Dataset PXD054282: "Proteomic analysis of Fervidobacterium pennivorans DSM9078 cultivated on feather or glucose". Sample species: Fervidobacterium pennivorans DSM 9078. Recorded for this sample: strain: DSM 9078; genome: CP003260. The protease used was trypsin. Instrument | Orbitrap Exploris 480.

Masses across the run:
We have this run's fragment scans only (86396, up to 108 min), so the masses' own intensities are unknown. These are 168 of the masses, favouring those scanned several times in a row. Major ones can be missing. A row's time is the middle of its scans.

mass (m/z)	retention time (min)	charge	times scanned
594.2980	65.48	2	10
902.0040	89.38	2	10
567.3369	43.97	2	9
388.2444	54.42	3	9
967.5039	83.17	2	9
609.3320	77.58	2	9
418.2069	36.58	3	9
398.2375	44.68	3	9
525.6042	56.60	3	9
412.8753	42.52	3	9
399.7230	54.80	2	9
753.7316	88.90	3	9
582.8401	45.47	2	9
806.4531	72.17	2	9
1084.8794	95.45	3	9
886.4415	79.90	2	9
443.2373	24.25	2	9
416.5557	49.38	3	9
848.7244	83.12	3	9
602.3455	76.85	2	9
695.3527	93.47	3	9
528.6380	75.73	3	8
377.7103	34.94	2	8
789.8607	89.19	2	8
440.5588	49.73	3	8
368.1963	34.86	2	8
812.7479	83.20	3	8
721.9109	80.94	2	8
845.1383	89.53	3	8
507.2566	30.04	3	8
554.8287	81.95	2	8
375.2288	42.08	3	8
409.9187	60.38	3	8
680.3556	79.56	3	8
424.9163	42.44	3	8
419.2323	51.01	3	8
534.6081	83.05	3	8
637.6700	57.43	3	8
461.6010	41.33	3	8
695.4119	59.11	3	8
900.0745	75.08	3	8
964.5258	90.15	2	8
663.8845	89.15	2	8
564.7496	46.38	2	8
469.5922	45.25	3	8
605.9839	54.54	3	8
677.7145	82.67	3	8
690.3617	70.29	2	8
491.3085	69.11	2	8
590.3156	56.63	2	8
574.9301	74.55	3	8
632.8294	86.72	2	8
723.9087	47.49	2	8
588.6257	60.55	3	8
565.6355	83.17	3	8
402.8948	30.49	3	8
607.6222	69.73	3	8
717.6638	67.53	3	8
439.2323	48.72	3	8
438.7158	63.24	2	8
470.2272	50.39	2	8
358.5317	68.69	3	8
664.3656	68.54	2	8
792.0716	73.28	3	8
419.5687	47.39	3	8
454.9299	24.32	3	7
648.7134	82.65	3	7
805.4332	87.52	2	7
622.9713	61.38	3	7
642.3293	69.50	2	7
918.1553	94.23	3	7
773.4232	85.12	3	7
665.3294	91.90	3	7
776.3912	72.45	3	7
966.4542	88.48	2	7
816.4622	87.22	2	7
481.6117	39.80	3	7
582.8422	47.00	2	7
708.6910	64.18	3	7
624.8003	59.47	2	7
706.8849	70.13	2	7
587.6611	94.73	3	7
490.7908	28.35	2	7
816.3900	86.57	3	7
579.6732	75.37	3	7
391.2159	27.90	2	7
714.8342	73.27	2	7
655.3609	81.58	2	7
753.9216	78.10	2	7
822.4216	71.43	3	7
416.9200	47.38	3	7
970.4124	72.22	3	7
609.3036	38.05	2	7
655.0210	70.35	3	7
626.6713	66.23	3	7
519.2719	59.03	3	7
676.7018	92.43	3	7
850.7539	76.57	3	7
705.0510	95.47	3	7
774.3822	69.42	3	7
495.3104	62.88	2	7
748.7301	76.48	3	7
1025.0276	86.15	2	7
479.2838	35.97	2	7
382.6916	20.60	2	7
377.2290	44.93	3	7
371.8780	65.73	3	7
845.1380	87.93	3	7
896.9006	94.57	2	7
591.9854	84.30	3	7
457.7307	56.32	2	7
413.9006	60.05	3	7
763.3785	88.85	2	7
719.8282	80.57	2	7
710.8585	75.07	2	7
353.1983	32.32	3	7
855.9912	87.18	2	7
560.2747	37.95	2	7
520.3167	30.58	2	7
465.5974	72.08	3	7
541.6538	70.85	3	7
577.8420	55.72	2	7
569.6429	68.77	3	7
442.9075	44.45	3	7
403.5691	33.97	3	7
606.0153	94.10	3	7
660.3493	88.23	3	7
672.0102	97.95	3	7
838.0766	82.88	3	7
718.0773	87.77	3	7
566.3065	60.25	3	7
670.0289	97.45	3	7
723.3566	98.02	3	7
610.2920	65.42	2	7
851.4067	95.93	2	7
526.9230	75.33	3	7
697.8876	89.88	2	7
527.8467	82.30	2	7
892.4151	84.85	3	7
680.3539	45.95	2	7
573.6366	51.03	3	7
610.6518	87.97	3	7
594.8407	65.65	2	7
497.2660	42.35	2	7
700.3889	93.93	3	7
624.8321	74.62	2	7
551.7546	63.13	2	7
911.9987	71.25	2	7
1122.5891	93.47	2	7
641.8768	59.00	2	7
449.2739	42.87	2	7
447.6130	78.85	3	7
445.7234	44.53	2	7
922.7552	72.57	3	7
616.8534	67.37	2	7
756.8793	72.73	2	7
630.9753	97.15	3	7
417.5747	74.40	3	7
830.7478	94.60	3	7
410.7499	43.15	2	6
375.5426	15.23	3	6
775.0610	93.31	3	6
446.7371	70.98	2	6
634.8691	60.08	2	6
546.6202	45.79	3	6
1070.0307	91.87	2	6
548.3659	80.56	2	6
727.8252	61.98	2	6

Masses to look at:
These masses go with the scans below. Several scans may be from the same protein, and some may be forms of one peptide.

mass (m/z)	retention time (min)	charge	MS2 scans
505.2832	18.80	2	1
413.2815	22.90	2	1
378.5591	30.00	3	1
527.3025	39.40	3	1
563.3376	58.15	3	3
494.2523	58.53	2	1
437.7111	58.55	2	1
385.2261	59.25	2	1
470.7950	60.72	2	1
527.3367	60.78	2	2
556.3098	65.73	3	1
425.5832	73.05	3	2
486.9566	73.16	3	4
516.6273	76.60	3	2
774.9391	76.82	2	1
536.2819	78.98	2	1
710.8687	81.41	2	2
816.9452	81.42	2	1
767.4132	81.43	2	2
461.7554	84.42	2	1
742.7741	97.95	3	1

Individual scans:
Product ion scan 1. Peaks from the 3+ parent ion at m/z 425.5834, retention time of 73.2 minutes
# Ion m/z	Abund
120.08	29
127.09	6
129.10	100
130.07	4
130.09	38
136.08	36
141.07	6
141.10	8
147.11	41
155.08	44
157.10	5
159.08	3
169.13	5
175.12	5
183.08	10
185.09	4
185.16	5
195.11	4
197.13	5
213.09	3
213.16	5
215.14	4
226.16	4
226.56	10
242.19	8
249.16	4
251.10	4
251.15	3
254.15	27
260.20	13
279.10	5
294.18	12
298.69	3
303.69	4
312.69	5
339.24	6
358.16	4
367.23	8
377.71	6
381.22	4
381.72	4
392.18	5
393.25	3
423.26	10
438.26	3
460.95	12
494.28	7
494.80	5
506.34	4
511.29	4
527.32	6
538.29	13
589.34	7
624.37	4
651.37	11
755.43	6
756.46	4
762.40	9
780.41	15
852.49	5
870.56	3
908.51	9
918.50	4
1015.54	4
Peak identities: 147.11 is y1, 260.20 is y2, 423.26 is y3, 538.29 is y4, 651.37 is y5, 780.41 is y6, 908.51 is y7, 511.29 is y8^2+, 589.34 is y10^2+, 155.08 is b2, 254.15 is b3, 367.23 is b4, 624.37 is b6, 312.69 is b6^2+, 852.49 is b8, 1015.54 is b9, 129.10 is y1-18, 130.09 is y1-17, 242.19 is y2-18, 762.40 is y6-18, 303.69 is b6-18^2+, 127.09 is a2, 226.16 is a3, 339.24 is a4, 157.10 is internal-GV, 185.16 is internal-VL-28, 213.16 is internal-VL, 251.10 is internal-DY-28, 279.10 is internal-DY, 358.16 is internal-ELD, 392.18 is internal-LDY, 136.08 is imm Y
First choice: PGVLKELDYLK
P(correct): 0.99
Not ruled out: -
Protein: ABC-type transport system, periplasmic component/surface lipoprotein (Ferpe_0004, H9U9H4)

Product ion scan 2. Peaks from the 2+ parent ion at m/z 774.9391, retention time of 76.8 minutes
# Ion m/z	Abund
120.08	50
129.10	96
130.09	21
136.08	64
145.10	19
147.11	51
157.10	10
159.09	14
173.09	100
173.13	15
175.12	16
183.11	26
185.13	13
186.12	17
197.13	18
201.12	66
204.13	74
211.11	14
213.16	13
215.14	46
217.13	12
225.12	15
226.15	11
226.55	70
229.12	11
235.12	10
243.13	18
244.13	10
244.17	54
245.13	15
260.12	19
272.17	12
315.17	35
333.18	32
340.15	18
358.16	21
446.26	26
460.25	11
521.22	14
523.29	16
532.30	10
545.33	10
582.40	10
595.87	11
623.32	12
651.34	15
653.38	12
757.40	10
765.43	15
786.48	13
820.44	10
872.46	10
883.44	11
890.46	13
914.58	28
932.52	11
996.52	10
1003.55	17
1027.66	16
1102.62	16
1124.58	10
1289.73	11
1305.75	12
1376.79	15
Peak identities: 147.11 is y1, 204.13 is y2, 333.18 is y3, 446.26 is y4, 545.33 is y5, 786.48 is y7, 914.58 is y8, 1027.66 is y9, 595.87 is y10^2+, 1305.75 is y11, 653.38 is y11^2+, 243.13 is b2, 358.16 is b3, 521.22 is b4, 890.46 is b7, 1003.55 is b8, 1102.62 is b9, 129.10 is y1-18, 130.09 is y1-17, 186.12 is y2-18, 315.17 is y3-18, 225.12 is b2-18, 340.15 is b3-18, 872.46 is b7-18, 215.14 is a2, 765.43 is precursor-18^2+, 201.12 is internal-LD-28, 213.16 is internal-LV, 229.12 is internal-LD, 136.08 is imm Y
First choice: ELDYLKQLVIEGK as its M+1 isotope
P(correct): 0.99
Not ruled out: -
Protein: ABC-type transport system, periplasmic component/surface lipoprotein (Ferpe_0004, H9U9H4)

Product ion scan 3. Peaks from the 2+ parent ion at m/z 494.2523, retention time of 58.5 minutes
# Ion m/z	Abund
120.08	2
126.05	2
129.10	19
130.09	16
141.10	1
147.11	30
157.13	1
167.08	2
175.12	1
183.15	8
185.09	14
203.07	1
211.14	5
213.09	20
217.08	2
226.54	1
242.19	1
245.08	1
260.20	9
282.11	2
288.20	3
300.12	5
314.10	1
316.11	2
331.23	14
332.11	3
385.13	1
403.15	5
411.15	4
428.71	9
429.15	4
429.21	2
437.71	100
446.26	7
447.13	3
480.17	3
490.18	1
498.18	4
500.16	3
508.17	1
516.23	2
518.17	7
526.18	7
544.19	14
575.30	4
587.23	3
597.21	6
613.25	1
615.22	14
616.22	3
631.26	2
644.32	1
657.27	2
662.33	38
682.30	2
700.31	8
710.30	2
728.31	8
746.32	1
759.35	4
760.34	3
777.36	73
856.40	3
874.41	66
Peak identities: 147.11 is y1, 260.20 is y2, 331.23 is y3, 446.26 is y4, 575.30 is y5, 662.33 is y6, 777.36 is y7, 874.41 is y8, 437.71 is y8^2+, 211.14 is b2, 657.27 is b6, 728.31 is b7, 129.10 is y1-18, 130.09 is y1-17, 242.19 is y2-18, 644.32 is y6-18, 759.35 is y7-18, 760.34 is y7-17, 856.40 is y8-18, 428.71 is y8-18^2+, 710.30 is b7-18, 183.15 is a2, 700.31 is a7, 185.09 is internal-PD-28, 203.07 is internal-DS, 213.09 is internal-PD, 217.08 is internal-SE, 245.08 is internal-ED, 282.11 is internal-PDS-18, 300.12 is internal-PDS, 314.10 is internal-DSE-18, 316.11 is internal-EDA, 332.11 is internal-DSE, 403.15 is internal-SEDA, 447.13 is internal-DSED, 544.19 is internal-PDSED, 615.22 is internal-PDSEDA
First choice: IPDSEDALK
P(correct): 0.99
Not ruled out: -
Protein: ABC-type transport system, periplasmic component/surface lipoprotein (Ferpe_0004, H9U9H4)

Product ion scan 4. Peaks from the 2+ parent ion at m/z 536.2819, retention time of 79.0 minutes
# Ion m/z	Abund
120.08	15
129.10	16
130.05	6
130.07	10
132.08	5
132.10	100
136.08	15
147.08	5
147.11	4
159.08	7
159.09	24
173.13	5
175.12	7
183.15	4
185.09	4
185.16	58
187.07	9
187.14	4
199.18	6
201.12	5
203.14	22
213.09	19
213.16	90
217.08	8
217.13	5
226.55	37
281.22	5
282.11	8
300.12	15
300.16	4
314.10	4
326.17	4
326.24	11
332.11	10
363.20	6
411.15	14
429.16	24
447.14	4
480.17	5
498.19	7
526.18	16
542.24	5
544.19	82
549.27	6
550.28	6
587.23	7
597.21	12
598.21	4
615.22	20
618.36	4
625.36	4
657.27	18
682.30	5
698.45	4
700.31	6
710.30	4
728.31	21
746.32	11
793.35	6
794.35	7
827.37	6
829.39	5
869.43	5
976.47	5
Peak identities: 132.10 is y1, 203.14 is y2, 746.32 is y7, 213.16 is b2, 326.24 is b3, 625.36 is b6, 869.43 is b8, 300.16 is y3-18, 728.31 is y7-18, 185.16 is a2, 282.11 is internal-PDS-18, 300.12 is internal-PDS, 314.10 is internal-DSE-18, 326.17 is internal-IPD, 332.11 is internal-DSE, 429.16 is internal-PDSE, 447.14 is internal-DSED, 544.19 is internal-PDSED, 615.22 is internal-PDSEDA
First choice: IVIPDSEDAL
P(correct): 0.98
Not ruled out: -
Protein: ABC-type transport system, periplasmic component/surface lipoprotein (Ferpe_0004, H9U9H4)

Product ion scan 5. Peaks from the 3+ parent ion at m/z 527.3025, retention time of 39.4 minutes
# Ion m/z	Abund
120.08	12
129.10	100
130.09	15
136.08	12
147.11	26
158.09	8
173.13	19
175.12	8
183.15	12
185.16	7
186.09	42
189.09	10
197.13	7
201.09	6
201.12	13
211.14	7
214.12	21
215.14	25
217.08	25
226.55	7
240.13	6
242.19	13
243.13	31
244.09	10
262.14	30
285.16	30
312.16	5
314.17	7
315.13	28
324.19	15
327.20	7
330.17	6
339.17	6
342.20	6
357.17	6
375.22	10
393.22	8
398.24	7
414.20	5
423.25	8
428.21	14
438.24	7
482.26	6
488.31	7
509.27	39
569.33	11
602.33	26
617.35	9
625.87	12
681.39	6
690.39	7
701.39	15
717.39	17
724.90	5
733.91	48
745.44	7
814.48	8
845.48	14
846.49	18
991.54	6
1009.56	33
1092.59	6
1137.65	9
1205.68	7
Peak identities: 147.11 is y1, 262.14 is y2, 375.22 is y3, 488.31 is y4, 617.35 is y5, 745.44 is y6, 846.49 is y7, 1009.56 is y8, 1137.65 is y9, 569.33 is y9^2+, 625.87 is y10^2+, 690.39 is y11^2+, 733.91 is y12^2+, 201.12 is b2, 330.17 is b3, 1092.59 is b9, 1205.68 is b10, 717.39 is b12^2+, 129.10 is y1-18, 130.09 is y1-17, 991.54 is y8-18, 681.39 is y11-18^2+, 724.90 is y12-18^2+, 312.16 is b3-18, 173.13 is a2, 342.20 is internal-IID, 393.22 is internal-KYT, 136.08 is imm Y
First choice: ISELKYTKEIIDK
P(correct): 0.99
Not ruled out: -
Protein: ABC-type transport system, periplasmic component/surface lipoprotein (Ferpe_0004, H9U9H4)

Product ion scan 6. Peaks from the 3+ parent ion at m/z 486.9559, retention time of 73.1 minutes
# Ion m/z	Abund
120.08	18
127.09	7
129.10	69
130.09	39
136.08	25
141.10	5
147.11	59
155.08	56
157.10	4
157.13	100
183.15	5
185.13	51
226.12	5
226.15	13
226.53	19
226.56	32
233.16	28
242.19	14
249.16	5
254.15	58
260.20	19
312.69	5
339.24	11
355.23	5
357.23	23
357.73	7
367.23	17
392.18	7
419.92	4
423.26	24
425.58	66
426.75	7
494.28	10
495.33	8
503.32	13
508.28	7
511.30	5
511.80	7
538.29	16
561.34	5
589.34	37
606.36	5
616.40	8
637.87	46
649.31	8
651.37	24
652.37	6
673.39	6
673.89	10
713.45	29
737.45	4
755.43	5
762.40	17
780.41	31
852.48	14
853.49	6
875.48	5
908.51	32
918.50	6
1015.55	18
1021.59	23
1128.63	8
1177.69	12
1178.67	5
Against scan 1, this peptide measures about 184.12 Da heavier. The peaks in common include that scan's y2, y3, y4, y5, y6, y7, y8^2+ and y10^2+.
Peak identities: 147.11 is y1, 260.20 is y2, 423.26 is y3, 538.29 is y4, 651.37 is y5, 780.41 is y6, 908.51 is y7, 1021.59 is y8, 511.30 is y8^2+, 1177.69 is y10, 589.34 is y10^2+, 637.87 is y11^2+, 425.58 is y11^3+, 673.39 is y12^2+, 185.13 is b2, 129.10 is y1-18, 130.09 is y1-17, 242.19 is y2-18, 762.40 is y6-18, 157.13 is a2, 127.09 is internal-PG-28, 155.08 is internal-PG, 157.10 is internal-GV, 226.12 is internal-APG, 254.15 is internal-PGV, 367.23 is internal-PGVL, 392.18 is internal-LDY, 495.33 is internal-PGVLK, 136.08 is imm Y, 673.89 is y12^2+ isotope
First choice: LAPGVLKELDYLK
P(correct): 0.99
Not ruled out: -
Protein: ABC-type transport system, periplasmic component/surface lipoprotein (Ferpe_0004, H9U9H4)

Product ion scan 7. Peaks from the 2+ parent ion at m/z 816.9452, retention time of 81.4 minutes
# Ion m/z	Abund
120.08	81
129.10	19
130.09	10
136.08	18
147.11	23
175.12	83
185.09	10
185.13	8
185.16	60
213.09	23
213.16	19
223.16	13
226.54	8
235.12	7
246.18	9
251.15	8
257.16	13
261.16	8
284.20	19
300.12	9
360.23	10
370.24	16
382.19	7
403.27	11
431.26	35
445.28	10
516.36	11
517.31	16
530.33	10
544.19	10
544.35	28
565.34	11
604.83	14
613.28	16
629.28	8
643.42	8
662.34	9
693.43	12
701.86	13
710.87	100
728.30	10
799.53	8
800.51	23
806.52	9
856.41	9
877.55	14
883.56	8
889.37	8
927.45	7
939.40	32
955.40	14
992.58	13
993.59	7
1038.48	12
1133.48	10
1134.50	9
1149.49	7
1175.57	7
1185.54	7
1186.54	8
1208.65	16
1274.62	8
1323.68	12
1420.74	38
Peak identities: 147.11 is y1, 246.18 is y2, 565.34 is y5, 693.43 is y6, 806.52 is y7, 877.55 is y8, 992.58 is y9, 1208.65 is y11, 604.83 is y11^2+, 1323.68 is y12, 662.34 is y12^2+, 1420.74 is y13, 710.87 is y13^2+, 213.16 is b2, 129.10 is y1-18, 130.09 is y1-17, 701.86 is y13-18^2+, 185.16 is a2, 185.09 is internal-PD-28, 213.09 is internal-PD, 300.12 is internal-PDS, 544.19 is internal-PDSED, 120.08 is imm F
First choice: VIPDSEDALKAFTVK
P(correct): 0.99
Not ruled out: -
Protein: ABC-type transport system, periplasmic component/surface lipoprotein (Ferpe_0004, H9U9H4)

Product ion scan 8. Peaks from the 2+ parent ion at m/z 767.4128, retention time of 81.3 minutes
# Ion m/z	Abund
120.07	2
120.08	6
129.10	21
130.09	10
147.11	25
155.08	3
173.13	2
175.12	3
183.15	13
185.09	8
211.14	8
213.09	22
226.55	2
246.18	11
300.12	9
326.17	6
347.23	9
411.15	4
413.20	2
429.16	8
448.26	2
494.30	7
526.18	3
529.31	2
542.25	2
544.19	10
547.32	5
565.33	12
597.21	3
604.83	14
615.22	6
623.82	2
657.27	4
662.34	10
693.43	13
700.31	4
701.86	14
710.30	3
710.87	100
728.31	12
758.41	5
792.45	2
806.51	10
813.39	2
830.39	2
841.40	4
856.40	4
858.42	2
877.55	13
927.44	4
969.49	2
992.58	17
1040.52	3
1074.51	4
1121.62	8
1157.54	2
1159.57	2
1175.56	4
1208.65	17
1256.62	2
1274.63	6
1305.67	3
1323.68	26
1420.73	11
Against scan 7, this peptide measures about 99.06 Da lighter. Shared peaks include that scan's y8, y9, y11, y11^2+, y12, y12^2+, y13 and y13^2+.
Peak identities: 147.11 is y1, 246.18 is y2, 347.23 is y3, 494.30 is y4, 565.33 is y5, 693.43 is y6, 806.51 is y7, 877.55 is y8, 992.58 is y9, 1121.62 is y10, 1208.65 is y11, 604.83 is y11^2+, 1323.68 is y12, 662.34 is y12^2+, 1420.73 is y13, 710.87 is y13^2+, 211.14 is b2, 326.17 is b3, 413.20 is b4, 542.25 is b5, 657.27 is b6, 728.31 is b7, 969.49 is b9, 1040.52 is b10, 129.10 is y1-18, 130.09 is y1-17, 547.32 is y5-18, 1305.67 is y12-18, 701.86 is y13-18^2+, 710.30 is b7-18, 183.15 is a2, 700.31 is a7, 758.41 is precursor-18^2+, 185.09 is internal-PD-28, 213.09 is internal-PD, 300.12 is internal-PDS, 429.16 is internal-PDSE, 448.26 is internal-KAFT, 544.19 is internal-PDSED, 120.08 is imm F
First choice: IPDSEDALKAFTVK
P(correct): 0.99
Not ruled out: -
Protein: ABC-type transport system, periplasmic component/surface lipoprotein (Ferpe_0004, H9U9H4)

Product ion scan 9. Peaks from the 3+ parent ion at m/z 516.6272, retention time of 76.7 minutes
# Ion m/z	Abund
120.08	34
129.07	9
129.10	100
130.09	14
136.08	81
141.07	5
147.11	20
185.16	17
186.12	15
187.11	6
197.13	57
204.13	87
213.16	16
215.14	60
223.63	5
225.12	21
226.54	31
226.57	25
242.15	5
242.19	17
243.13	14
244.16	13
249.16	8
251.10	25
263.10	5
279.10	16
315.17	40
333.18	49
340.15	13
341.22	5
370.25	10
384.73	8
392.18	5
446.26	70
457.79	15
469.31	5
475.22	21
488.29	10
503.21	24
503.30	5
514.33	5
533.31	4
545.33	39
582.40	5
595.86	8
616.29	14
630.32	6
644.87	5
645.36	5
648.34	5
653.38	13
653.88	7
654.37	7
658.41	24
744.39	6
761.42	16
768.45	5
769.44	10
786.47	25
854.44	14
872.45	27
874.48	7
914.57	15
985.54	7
Peak identities: 147.11 is y1, 204.13 is y2, 333.18 is y3, 446.26 is y4, 223.63 is y4^2+, 545.33 is y5, 658.41 is y6, 786.47 is y7, 914.57 is y8, 457.79 is y8^2+, 514.33 is y9^2+, 595.86 is y10^2+, 653.38 is y11^2+, 243.13 is b2, 129.10 is y1-18, 130.09 is y1-17, 186.12 is y2-18, 187.11 is y2-17, 315.17 is y3-18, 768.45 is y7-18, 769.44 is y7-17, 384.73 is y7-18^2+, 644.87 is y11-17^2+, 225.12 is b2-18, 340.15 is b3-18, 503.21 is b4-18, 616.29 is b5-18, 744.39 is b6-18, 872.45 is b7-18, 985.54 is b8-18, 215.14 is a2, 185.16 is internal-LV-28, 213.16 is internal-LV, 242.19 is internal-LK, 251.10 is internal-DY-28, 279.10 is internal-DY, 341.22 is internal-QLV, 370.25 is internal-LKQ, 392.18 is internal-LDY, 469.31 is internal-KQLV, 533.31 is internal-YLKQ, 136.08 is imm Y
First choice: ELDYLKQLVIEGK
P(correct): 0.99
Not ruled out: -
Protein: ABC-type transport system, periplasmic component/surface lipoprotein (Ferpe_0004, H9U9H4)

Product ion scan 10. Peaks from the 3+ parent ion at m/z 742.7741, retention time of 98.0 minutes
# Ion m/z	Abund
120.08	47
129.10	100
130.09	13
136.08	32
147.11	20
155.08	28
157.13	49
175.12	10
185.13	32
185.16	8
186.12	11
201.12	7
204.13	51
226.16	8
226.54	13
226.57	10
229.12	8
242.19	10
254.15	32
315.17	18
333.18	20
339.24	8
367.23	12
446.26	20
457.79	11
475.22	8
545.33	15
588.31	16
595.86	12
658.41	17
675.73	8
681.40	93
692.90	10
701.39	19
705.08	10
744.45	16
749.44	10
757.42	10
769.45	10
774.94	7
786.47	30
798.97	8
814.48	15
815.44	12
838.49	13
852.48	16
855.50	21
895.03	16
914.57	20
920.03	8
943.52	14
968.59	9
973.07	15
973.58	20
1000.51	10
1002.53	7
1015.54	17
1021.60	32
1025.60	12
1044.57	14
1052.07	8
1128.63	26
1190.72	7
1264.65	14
Compared with scan 9, the neutral mass is about 678.44 Da heavier. Recurring here: that scan's y3, y4, y5, y6, y7, y8, y8^2+ and y10^2+.
Peak identities: 147.11 is y1, 204.13 is y2, 333.18 is y3, 446.26 is y4, 545.33 is y5, 658.41 is y6, 786.47 is y7, 914.57 is y8, 457.79 is y8^2+, 1190.72 is y10, 595.86 is y10^2+, 838.49 is y14^2+, 895.03 is y15^2+, 973.07 is y17^2+, 1021.60 is y18^2+, 681.40 is y18^3+, 705.08 is y19^3+, 185.13 is b2, 129.10 is y1-18, 130.09 is y1-17, 186.12 is y2-18, 315.17 is y3-18, 769.45 is y7-17, 701.39 is y12-17^2+, 157.13 is a2, 254.15 is internal-PGV, 367.23 is internal-PGVL, 136.08 is imm Y, 973.58 is y17^2+ isotope
First choice: LAPGVLKELDYLKQLVIEGK
P(correct): 0.99
Not ruled out: -
Protein: ABC-type transport system, periplasmic component/surface lipoprotein (Ferpe_0004, H9U9H4)

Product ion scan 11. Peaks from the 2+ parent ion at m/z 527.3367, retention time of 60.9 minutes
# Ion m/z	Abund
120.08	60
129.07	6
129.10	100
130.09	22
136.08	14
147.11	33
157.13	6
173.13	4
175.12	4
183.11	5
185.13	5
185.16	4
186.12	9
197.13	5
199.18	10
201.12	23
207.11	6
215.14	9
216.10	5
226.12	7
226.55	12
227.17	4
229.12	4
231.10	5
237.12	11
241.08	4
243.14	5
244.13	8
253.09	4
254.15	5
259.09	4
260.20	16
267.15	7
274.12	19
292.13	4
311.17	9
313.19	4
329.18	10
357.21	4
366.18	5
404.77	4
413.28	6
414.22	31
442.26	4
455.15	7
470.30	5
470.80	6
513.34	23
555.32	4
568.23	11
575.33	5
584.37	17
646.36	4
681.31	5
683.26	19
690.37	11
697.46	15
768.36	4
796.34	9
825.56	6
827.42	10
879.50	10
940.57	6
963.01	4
Peak identities: 147.11 is y1, 260.20 is y2, 513.34 is y5, 584.37 is y6, 697.46 is y7, 825.56 is y8, 413.28 is y8^2+, 940.57 is y9, 229.12 is b2, 357.21 is b3, 470.30 is b4, 129.10 is y1-18, 130.09 is y1-17, 404.77 is y8-17^2+, 201.12 is a2, 226.12 is internal-APG, 254.15 is internal-PGV
First choice: IDKLAPGVLK
P(correct): 0.99
Not ruled out: -
Protein: ABC-type transport system, periplasmic component/surface lipoprotein (Ferpe_0004, H9U9H4)

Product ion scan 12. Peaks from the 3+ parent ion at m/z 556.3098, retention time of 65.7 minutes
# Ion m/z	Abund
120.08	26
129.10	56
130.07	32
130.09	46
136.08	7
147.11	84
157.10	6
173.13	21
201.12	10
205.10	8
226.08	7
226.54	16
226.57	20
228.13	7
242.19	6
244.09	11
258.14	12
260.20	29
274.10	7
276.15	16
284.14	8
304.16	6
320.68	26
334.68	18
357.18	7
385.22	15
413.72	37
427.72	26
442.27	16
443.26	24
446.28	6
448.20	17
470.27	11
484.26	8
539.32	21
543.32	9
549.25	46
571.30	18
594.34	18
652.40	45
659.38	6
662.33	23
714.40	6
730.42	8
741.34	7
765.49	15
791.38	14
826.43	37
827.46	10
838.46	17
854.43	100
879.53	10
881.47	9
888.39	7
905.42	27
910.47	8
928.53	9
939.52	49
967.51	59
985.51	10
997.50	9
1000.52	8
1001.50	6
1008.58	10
Peak identities: 147.11 is y1, 594.34 is y5, 881.47 is y8, 205.10 is b2, 304.16 is b3, 129.10 is y1-18, 130.09 is y1-17, 120.08 is imm F
First choice: FGVIQQLGMVPHNVK
P(correct): 0.90
Not ruled out: -
Protein: Metal-dependent phosphoesterase, PHP family (Ferpe_1007, H9UC73)
Another precursor seems to contribute: KAIEPLLNELTGDEK (3+, m/z 557.30): 276.15 is y2, 442.27 is b4, 448.20 is y4, 539.32 is b5, 549.25 is y5, 652.40 is b6, 662.33 is y6, 791.38 is y7, 879.53 is b8, 905.42 is y8, 1008.58 is b9

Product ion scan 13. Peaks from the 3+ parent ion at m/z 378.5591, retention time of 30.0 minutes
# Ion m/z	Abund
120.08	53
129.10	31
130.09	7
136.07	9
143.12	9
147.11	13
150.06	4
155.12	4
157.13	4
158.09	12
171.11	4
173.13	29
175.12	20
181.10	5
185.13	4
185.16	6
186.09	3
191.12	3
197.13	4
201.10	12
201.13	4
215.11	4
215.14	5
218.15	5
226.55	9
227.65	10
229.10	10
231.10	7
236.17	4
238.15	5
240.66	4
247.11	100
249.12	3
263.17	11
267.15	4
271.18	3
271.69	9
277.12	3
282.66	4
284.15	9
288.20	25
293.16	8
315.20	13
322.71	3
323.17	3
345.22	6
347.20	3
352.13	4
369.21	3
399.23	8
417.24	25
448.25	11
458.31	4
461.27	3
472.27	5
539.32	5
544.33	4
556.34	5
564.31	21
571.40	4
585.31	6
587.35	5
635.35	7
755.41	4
Peak identities: 175.12 is y1, 288.20 is y2, 417.24 is y3, 564.31 is y4, 282.66 is y4^2+, 635.35 is y5, 129.10 is b2^2+, 158.09 is y1-17, 271.18 is y2-17, 399.23 is y3-18, 120.08 is imm F
First choice: KKELAFELR
P(correct): 0.99
Not ruled out: -
Protein: Metal-dependent phosphoesterase, PHP family (Ferpe_1007, H9UC73)

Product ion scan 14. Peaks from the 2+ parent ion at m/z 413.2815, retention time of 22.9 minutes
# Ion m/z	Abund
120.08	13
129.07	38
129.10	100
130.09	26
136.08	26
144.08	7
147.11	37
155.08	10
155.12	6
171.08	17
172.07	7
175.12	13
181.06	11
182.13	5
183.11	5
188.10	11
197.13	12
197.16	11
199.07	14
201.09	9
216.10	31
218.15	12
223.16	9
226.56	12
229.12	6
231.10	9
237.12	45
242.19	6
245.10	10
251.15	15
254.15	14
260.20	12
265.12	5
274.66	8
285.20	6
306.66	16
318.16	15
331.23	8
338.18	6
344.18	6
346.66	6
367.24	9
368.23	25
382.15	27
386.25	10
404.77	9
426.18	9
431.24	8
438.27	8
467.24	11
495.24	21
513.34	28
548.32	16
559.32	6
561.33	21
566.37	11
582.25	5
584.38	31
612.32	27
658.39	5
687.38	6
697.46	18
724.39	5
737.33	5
Relative to scan 11, this peptide measures about 228.11 Da lighter. The peaks in common include scan 11's y1, y2, y5, y6 and y7. Moved by the same mass: scan 11's b4 to 242.19 (b2 here).
Peak identities: 147.11 is y1, 260.20 is y2, 513.34 is y5, 584.38 is y6, 697.46 is y7, 242.19 is b2, 566.37 is b6, 129.10 is y1-18, 130.09 is y1-17, 197.13 is b4-17^2+, 404.77 is precursor-17^2+
First choice: KLAPGVLK
P(correct): 0.98
Not ruled out: -
Protein: ABC-type transport system, periplasmic component/surface lipoprotein (Ferpe_0004, H9U9H4)

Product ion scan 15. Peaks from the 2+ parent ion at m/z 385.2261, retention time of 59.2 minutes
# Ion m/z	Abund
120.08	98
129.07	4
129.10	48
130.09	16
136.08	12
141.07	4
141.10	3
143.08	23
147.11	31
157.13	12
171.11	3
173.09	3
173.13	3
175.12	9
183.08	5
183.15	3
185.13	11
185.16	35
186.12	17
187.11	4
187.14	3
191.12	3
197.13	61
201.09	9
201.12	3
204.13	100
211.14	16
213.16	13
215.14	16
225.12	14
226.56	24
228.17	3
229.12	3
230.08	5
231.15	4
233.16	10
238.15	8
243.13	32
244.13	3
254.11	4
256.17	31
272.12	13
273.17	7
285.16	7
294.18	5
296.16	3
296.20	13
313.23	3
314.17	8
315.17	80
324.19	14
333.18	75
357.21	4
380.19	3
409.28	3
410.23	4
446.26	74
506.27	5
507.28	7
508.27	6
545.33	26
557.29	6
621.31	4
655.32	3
Against scan 9, the neutral mass is about 778.42 Da lighter. The peaks in common include that scan's y1, y2, y3, y4 and y5.
Peak identities: 147.11 is y1, 204.13 is y2, 333.18 is y3, 446.26 is y4, 545.33 is y5, 273.17 is y5^2+, 225.12 is b2, 324.19 is b3, 129.10 is y1-18, 130.09 is y1-17, 186.12 is y2-18, 187.11 is y2-17, 315.17 is y3-18, 197.13 is a2, 296.20 is a3, 185.16 is internal-LV-28, 213.16 is internal-LV, 215.14 is internal-IE-28, 243.13 is internal-IE
First choice: (pyro)-QLVIEGK
P(correct): 0.99
Not ruled out: -
Protein: ABC-type transport system, periplasmic component/surface lipoprotein (Ferpe_0004, H9U9H4)

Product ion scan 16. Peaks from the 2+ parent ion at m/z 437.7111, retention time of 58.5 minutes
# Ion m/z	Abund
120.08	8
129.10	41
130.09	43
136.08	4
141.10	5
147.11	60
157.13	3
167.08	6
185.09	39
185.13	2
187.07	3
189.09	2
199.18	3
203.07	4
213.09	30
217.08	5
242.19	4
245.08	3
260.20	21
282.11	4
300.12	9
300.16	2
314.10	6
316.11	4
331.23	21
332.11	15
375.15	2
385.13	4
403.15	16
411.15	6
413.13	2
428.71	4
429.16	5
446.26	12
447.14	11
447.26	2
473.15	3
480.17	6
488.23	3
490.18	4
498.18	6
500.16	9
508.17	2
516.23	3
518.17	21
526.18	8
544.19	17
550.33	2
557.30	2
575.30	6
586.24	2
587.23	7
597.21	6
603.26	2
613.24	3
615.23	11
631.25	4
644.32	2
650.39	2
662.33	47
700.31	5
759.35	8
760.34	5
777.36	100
Relative to scan 3, this peptide measures about 113.08 Da lighter. Shared peaks include scan 3's y1, y2, y3, y4, y5, y6 and y7. Moved by the same mass: scan 3's b6 to 544.19 (b5 here), b7 to 615.23 (b6 here).
Peak identities: 147.11 is y1, 260.20 is y2, 331.23 is y3, 446.26 is y4, 575.30 is y5, 662.33 is y6, 777.36 is y7, 213.09 is b2, 300.12 is b3, 429.16 is b4, 544.19 is b5, 615.23 is b6, 129.10 is y1-18, 130.09 is y1-17, 242.19 is y2-18, 557.30 is y5-18, 644.32 is y6-18, 759.35 is y7-18, 282.11 is b3-18, 411.15 is b4-18, 526.18 is b5-18, 597.21 is b6-18, 185.09 is a2, 587.23 is a6, 428.71 is precursor-18^2+, 157.13 is internal-AL-28, 185.13 is internal-AL, 187.07 is internal-DA, 189.09 is internal-SE-28, 203.07 is internal-DS, 217.08 is internal-SE, 245.08 is internal-ED, 300.16 is internal-DAL, 314.10 is internal-DSE-18, 316.11 is internal-EDA, 332.11 is internal-DSE, 403.15 is internal-SEDA, 447.14 is internal-DSED
First choice: PDSEDALK
P(correct): 0.99
Not ruled out: -
Protein: ABC-type transport system, periplasmic component/surface lipoprotein (Ferpe_0004, H9U9H4)

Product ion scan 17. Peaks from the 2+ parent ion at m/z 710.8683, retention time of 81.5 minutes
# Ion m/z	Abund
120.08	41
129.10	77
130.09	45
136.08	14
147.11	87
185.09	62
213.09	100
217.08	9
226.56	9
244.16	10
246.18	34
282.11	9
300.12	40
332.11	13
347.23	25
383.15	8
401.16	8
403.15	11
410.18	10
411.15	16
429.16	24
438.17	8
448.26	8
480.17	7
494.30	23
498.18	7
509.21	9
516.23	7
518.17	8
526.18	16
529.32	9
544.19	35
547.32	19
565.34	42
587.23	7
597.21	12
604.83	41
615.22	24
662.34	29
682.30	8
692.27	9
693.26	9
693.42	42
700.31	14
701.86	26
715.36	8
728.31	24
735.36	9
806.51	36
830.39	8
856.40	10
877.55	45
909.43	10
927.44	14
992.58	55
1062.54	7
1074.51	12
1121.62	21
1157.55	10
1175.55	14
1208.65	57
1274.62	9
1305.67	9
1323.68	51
Against scan 8, this peptide measures about 113.09 Da lighter. Recurring here: scan 8's y7, y8, y9, y10, y11, y11^2+, y12 and y12^2+. Shifted by that mass: scan 8's b3 to 213.09 (b2 here), b4 to 300.12 (b3 here), b5 to 429.16 (b4 here), b6 to 544.19 (b5 here), b7 to 615.22 (b6 here).
Peak identities: 147.11 is y1, 246.18 is y2, 347.23 is y3, 494.30 is y4, 565.34 is y5, 806.51 is y7, 877.55 is y8, 992.58 is y9, 1121.62 is y10, 1208.65 is y11, 604.83 is y11^2+, 1323.68 is y12, 662.34 is y12^2+, 213.09 is b2, 300.12 is b3, 429.16 is b4, 544.19 is b5, 615.22 is b6, 728.31 is b7, 856.40 is b8, 927.44 is b9, 1074.51 is b10, 1175.55 is b11, 1274.62 is b12, 129.10 is y1-18, 130.09 is y1-17, 547.32 is y5-18, 1305.67 is y12-18, 282.11 is b3-18, 411.15 is b4-18, 526.18 is b5-18, 597.21 is b6-18, 909.43 is b9-18, 1157.55 is b11-18, 185.09 is a2, 401.16 is a4, 587.23 is a6, 700.31 is a7, 701.86 is precursor-18^2+, 217.08 is internal-SE, 332.11 is internal-DSE, 403.15 is internal-SEDA, 448.26 is internal-KAFT, 120.08 is imm F
First choice: PDSEDALKAFTVK
P(correct): 0.99
Not ruled out: -
Protein: ABC-type transport system, periplasmic component/surface lipoprotein (Ferpe_0004, H9U9H4)

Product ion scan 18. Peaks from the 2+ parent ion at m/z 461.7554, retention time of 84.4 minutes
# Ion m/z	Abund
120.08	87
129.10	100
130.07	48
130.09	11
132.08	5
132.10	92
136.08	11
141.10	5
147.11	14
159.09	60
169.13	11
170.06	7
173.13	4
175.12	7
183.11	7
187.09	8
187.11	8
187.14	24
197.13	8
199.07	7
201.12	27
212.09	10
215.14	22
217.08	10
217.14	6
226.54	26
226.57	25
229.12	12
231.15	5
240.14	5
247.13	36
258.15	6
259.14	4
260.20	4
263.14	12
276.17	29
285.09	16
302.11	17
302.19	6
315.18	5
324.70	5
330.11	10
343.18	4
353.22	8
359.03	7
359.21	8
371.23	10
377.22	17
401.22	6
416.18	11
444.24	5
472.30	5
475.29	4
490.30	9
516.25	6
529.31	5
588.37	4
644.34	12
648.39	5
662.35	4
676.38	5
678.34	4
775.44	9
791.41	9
Peak identities: 132.10 is y1, 247.13 is y2, 775.44 is y6, 276.17 is b2, 377.22 is b3, 490.30 is b4, 676.38 is b5, 791.41 is b6, 229.12 is y2-18, 259.14 is b2-17, 359.21 is b3-18, 472.30 is b4-18, 648.39 is a5, 401.22 is internal-TIW, 516.25 is internal-TIWD, 120.08 is imm F, 159.09 is imm W
First choice: FKTIWDL
P(correct): 0.99
Not ruled out: -
Protein: Metal-dependent phosphoesterase, PHP family (Ferpe_1007, H9UC73)

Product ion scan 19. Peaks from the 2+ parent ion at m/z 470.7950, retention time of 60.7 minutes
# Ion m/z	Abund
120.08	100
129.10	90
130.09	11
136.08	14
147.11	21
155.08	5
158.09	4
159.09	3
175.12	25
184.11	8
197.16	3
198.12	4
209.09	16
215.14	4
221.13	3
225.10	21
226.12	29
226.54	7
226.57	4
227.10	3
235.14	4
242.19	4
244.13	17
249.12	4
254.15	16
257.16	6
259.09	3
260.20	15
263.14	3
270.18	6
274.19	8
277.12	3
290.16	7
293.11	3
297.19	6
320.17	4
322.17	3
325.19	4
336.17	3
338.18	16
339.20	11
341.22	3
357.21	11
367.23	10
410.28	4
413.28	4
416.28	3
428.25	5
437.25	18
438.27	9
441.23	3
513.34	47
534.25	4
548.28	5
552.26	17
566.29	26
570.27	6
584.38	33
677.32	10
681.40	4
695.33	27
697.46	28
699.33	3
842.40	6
Compared with scan 11, this peptide measures about 113.08 Da lighter. The peaks in common include that scan's y1, y2, y5, y6, y7 and y8^2+. Moved by the same mass: that scan's b3 to 244.13 (b2 here), b4 to 357.21 (b3 here).
Peak identities: 147.11 is y1, 260.20 is y2, 416.28 is y4, 513.34 is y5, 584.38 is y6, 697.46 is y7, 413.28 is y8^2+, 244.13 is b2, 357.21 is b3, 428.25 is b4, 129.10 is y1-18, 130.09 is y1-17, 242.19 is y2-18, 226.12 is b2-18, 339.20 is b3-18, 254.15 is b5-18^2+, 270.18 is internal-GVL, 325.19 is internal-APGV, 367.23 is internal-PGVL
First choice: DKLAPGVLK
P(correct): 0.99
Not ruled out: -
Protein: ABC-type transport system, periplasmic component/surface lipoprotein (Ferpe_0004, H9U9H4)

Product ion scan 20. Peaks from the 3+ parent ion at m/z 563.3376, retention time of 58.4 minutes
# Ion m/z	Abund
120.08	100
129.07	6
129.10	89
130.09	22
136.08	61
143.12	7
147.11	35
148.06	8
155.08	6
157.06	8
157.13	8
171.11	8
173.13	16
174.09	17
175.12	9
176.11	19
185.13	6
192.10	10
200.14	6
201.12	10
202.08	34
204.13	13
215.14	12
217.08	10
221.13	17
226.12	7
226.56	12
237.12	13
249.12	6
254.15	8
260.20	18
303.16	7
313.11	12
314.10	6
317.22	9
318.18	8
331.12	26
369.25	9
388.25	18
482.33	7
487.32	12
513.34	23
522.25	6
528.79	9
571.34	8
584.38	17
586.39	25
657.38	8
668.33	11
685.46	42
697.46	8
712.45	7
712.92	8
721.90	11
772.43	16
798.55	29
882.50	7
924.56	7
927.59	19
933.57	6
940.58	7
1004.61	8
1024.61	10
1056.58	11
Against scan 11, the neutral mass is about 634.33 Da heavier. Recurring here: that scan's y1, y2, y5, y6, y7 and y9.
Peak identities: 147.11 is y1, 260.20 is y2, 513.34 is y5, 584.38 is y6, 697.46 is y7, 940.58 is y9, 712.45 is y13^2+, 522.25 is b4, 129.10 is y1-18, 130.09 is y1-17, 237.12 is a2, 226.12 is internal-APG, 254.15 is internal-PGV, 136.08 is imm Y
First choice: YTKEIIDKLAPGVLK
P(correct): 0.99
Not ruled out: -
Protein: ABC-type transport system, periplasmic component/surface lipoprotein (Ferpe_0004, H9U9H4)

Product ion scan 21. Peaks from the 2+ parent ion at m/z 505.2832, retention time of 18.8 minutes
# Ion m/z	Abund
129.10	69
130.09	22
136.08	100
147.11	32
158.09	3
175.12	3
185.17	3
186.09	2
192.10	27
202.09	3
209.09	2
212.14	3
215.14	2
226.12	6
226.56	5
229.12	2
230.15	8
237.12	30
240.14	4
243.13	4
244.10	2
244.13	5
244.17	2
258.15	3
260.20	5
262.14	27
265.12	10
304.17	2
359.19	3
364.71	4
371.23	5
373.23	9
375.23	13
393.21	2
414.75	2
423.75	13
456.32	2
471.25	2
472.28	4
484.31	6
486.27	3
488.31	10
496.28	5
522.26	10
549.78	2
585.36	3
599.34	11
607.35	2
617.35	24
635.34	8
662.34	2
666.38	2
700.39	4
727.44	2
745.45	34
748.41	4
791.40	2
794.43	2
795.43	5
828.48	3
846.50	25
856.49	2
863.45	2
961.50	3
Relative to scan 5, this peptide measures about 570.33 Da lighter. The peaks in common include scan 5's y1, y2, y3, y4, y5, y6 and y7. Moved by the same mass: scan 5's b9 to 522.26 (b4 here), b10 to 635.34 (b5 here).
Peak identities: 147.11 is y1, 262.14 is y2, 375.23 is y3, 488.31 is y4, 617.35 is y5, 745.45 is y6, 373.23 is y6^2+, 846.50 is y7, 423.75 is y7^2+, 265.12 is b2, 393.21 is b3, 522.26 is b4, 635.34 is b5, 863.45 is b7, 129.10 is y1-18, 130.09 is y1-17, 244.13 is y2-18, 599.34 is y5-18, 727.44 is y6-18, 364.71 is y6-17^2+, 828.48 is y7-18, 414.75 is y7-18^2+, 237.12 is a2, 607.35 is a5, 496.28 is precursor-18^2+, 212.14 is internal-TK-18, 215.14 is internal-EI-28, 229.12 is internal-ID, 230.15 is internal-TK, 240.14 is internal-KE-18, 243.13 is internal-EI, 258.15 is internal-KE, 359.19 is internal-TKE, 371.23 is internal-KEI, 471.25 is internal-EIID, 472.28 is internal-TKEI, 484.31 is internal-KEII, 136.08 is imm Y
First choice: YTKEIIDK
P(correct): 0.99
Not ruled out: -
Protein: ABC-type transport system, periplasmic component/surface lipoprotein (Ferpe_0004, H9U9H4)

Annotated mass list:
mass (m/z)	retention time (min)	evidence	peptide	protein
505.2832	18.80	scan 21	YTKEIIDK	ABC-type transport system, periplasmic component/surface lipoprotein (H9U9H4)
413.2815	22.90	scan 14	KLAPGVLK	ABC-type transport system, periplasmic component/surface lipoprotein (H9U9H4)
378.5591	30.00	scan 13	KKELAFELR	Metal-dependent phosphoesterase, PHP family (H9UC73)
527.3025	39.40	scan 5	ISELKYTKEIIDK	ABC-type transport system, periplasmic component/surface lipoprotein (H9U9H4)
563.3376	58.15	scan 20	YTKEIIDKLAPGVLK	ABC-type transport system, periplasmic component/surface lipoprotein (H9U9H4)
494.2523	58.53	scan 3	IPDSEDALK	ABC-type transport system, periplasmic component/surface lipoprotein (H9U9H4)
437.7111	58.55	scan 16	PDSEDALK	ABC-type transport system, periplasmic component/surface lipoprotein (H9U9H4)
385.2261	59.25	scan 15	(pyro)-QLVIEGK	ABC-type transport system, periplasmic component/surface lipoprotein (H9U9H4)
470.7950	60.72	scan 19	DKLAPGVLK	ABC-type transport system, periplasmic component/surface lipoprotein (H9U9H4)
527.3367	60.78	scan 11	IDKLAPGVLK	ABC-type transport system, periplasmic component/surface lipoprotein (H9U9H4)
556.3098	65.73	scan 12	FGVIQQLGMVPHNVK	Metal-dependent phosphoesterase, PHP family (H9UC73)
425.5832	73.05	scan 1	PGVLKELDYLK	ABC-type transport system, periplasmic component/surface lipoprotein (H9U9H4)
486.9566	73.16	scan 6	LAPGVLKELDYLK	ABC-type transport system, periplasmic component/surface lipoprotein (H9U9H4)
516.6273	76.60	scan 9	ELDYLKQLVIEGK	ABC-type transport system, periplasmic component/surface lipoprotein (H9U9H4)
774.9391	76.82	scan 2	ELDYLKQLVIEGK as its M+1 isotope	ABC-type transport system, periplasmic component/surface lipoprotein (H9U9H4)
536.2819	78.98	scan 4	IVIPDSEDAL	ABC-type transport system, periplasmic component/surface lipoprotein (H9U9H4)
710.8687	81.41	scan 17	PDSEDALKAFTVK	ABC-type transport system, periplasmic component/surface lipoprotein (H9U9H4)
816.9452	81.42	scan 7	VIPDSEDALKAFTVK	ABC-type transport system, periplasmic component/surface lipoprotein (H9U9H4)
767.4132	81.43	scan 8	IPDSEDALKAFTVK	ABC-type transport system, periplasmic component/surface lipoprotein (H9U9H4)
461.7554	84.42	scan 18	FKTIWDL	Metal-dependent phosphoesterase, PHP family (H9UC73)
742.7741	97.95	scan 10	LAPGVLKELDYLKQLVIEGK	ABC-type transport system, periplasmic component/surface lipoprotein (H9U9H4)

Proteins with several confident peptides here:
- Scans 1, 2, 3, 4, 5, 6, 7, 8, 9, 10, 11, 14, 15, 16, 17, 19, 20 and 21: 17 peptides of ABC-type transport system, periplasmic component/surface lipoprotein (Ferpe_0004, H9U9H4). These scans cover residues 312-360 of its 366 residues.
- Scans 12, 13 and 18: 3 peptides of Metal-dependent phosphoesterase, PHP family (Ferpe_1007, H9UC73). These scans cover residues 152-166, 172-180 and 224-230 of its 230 residues.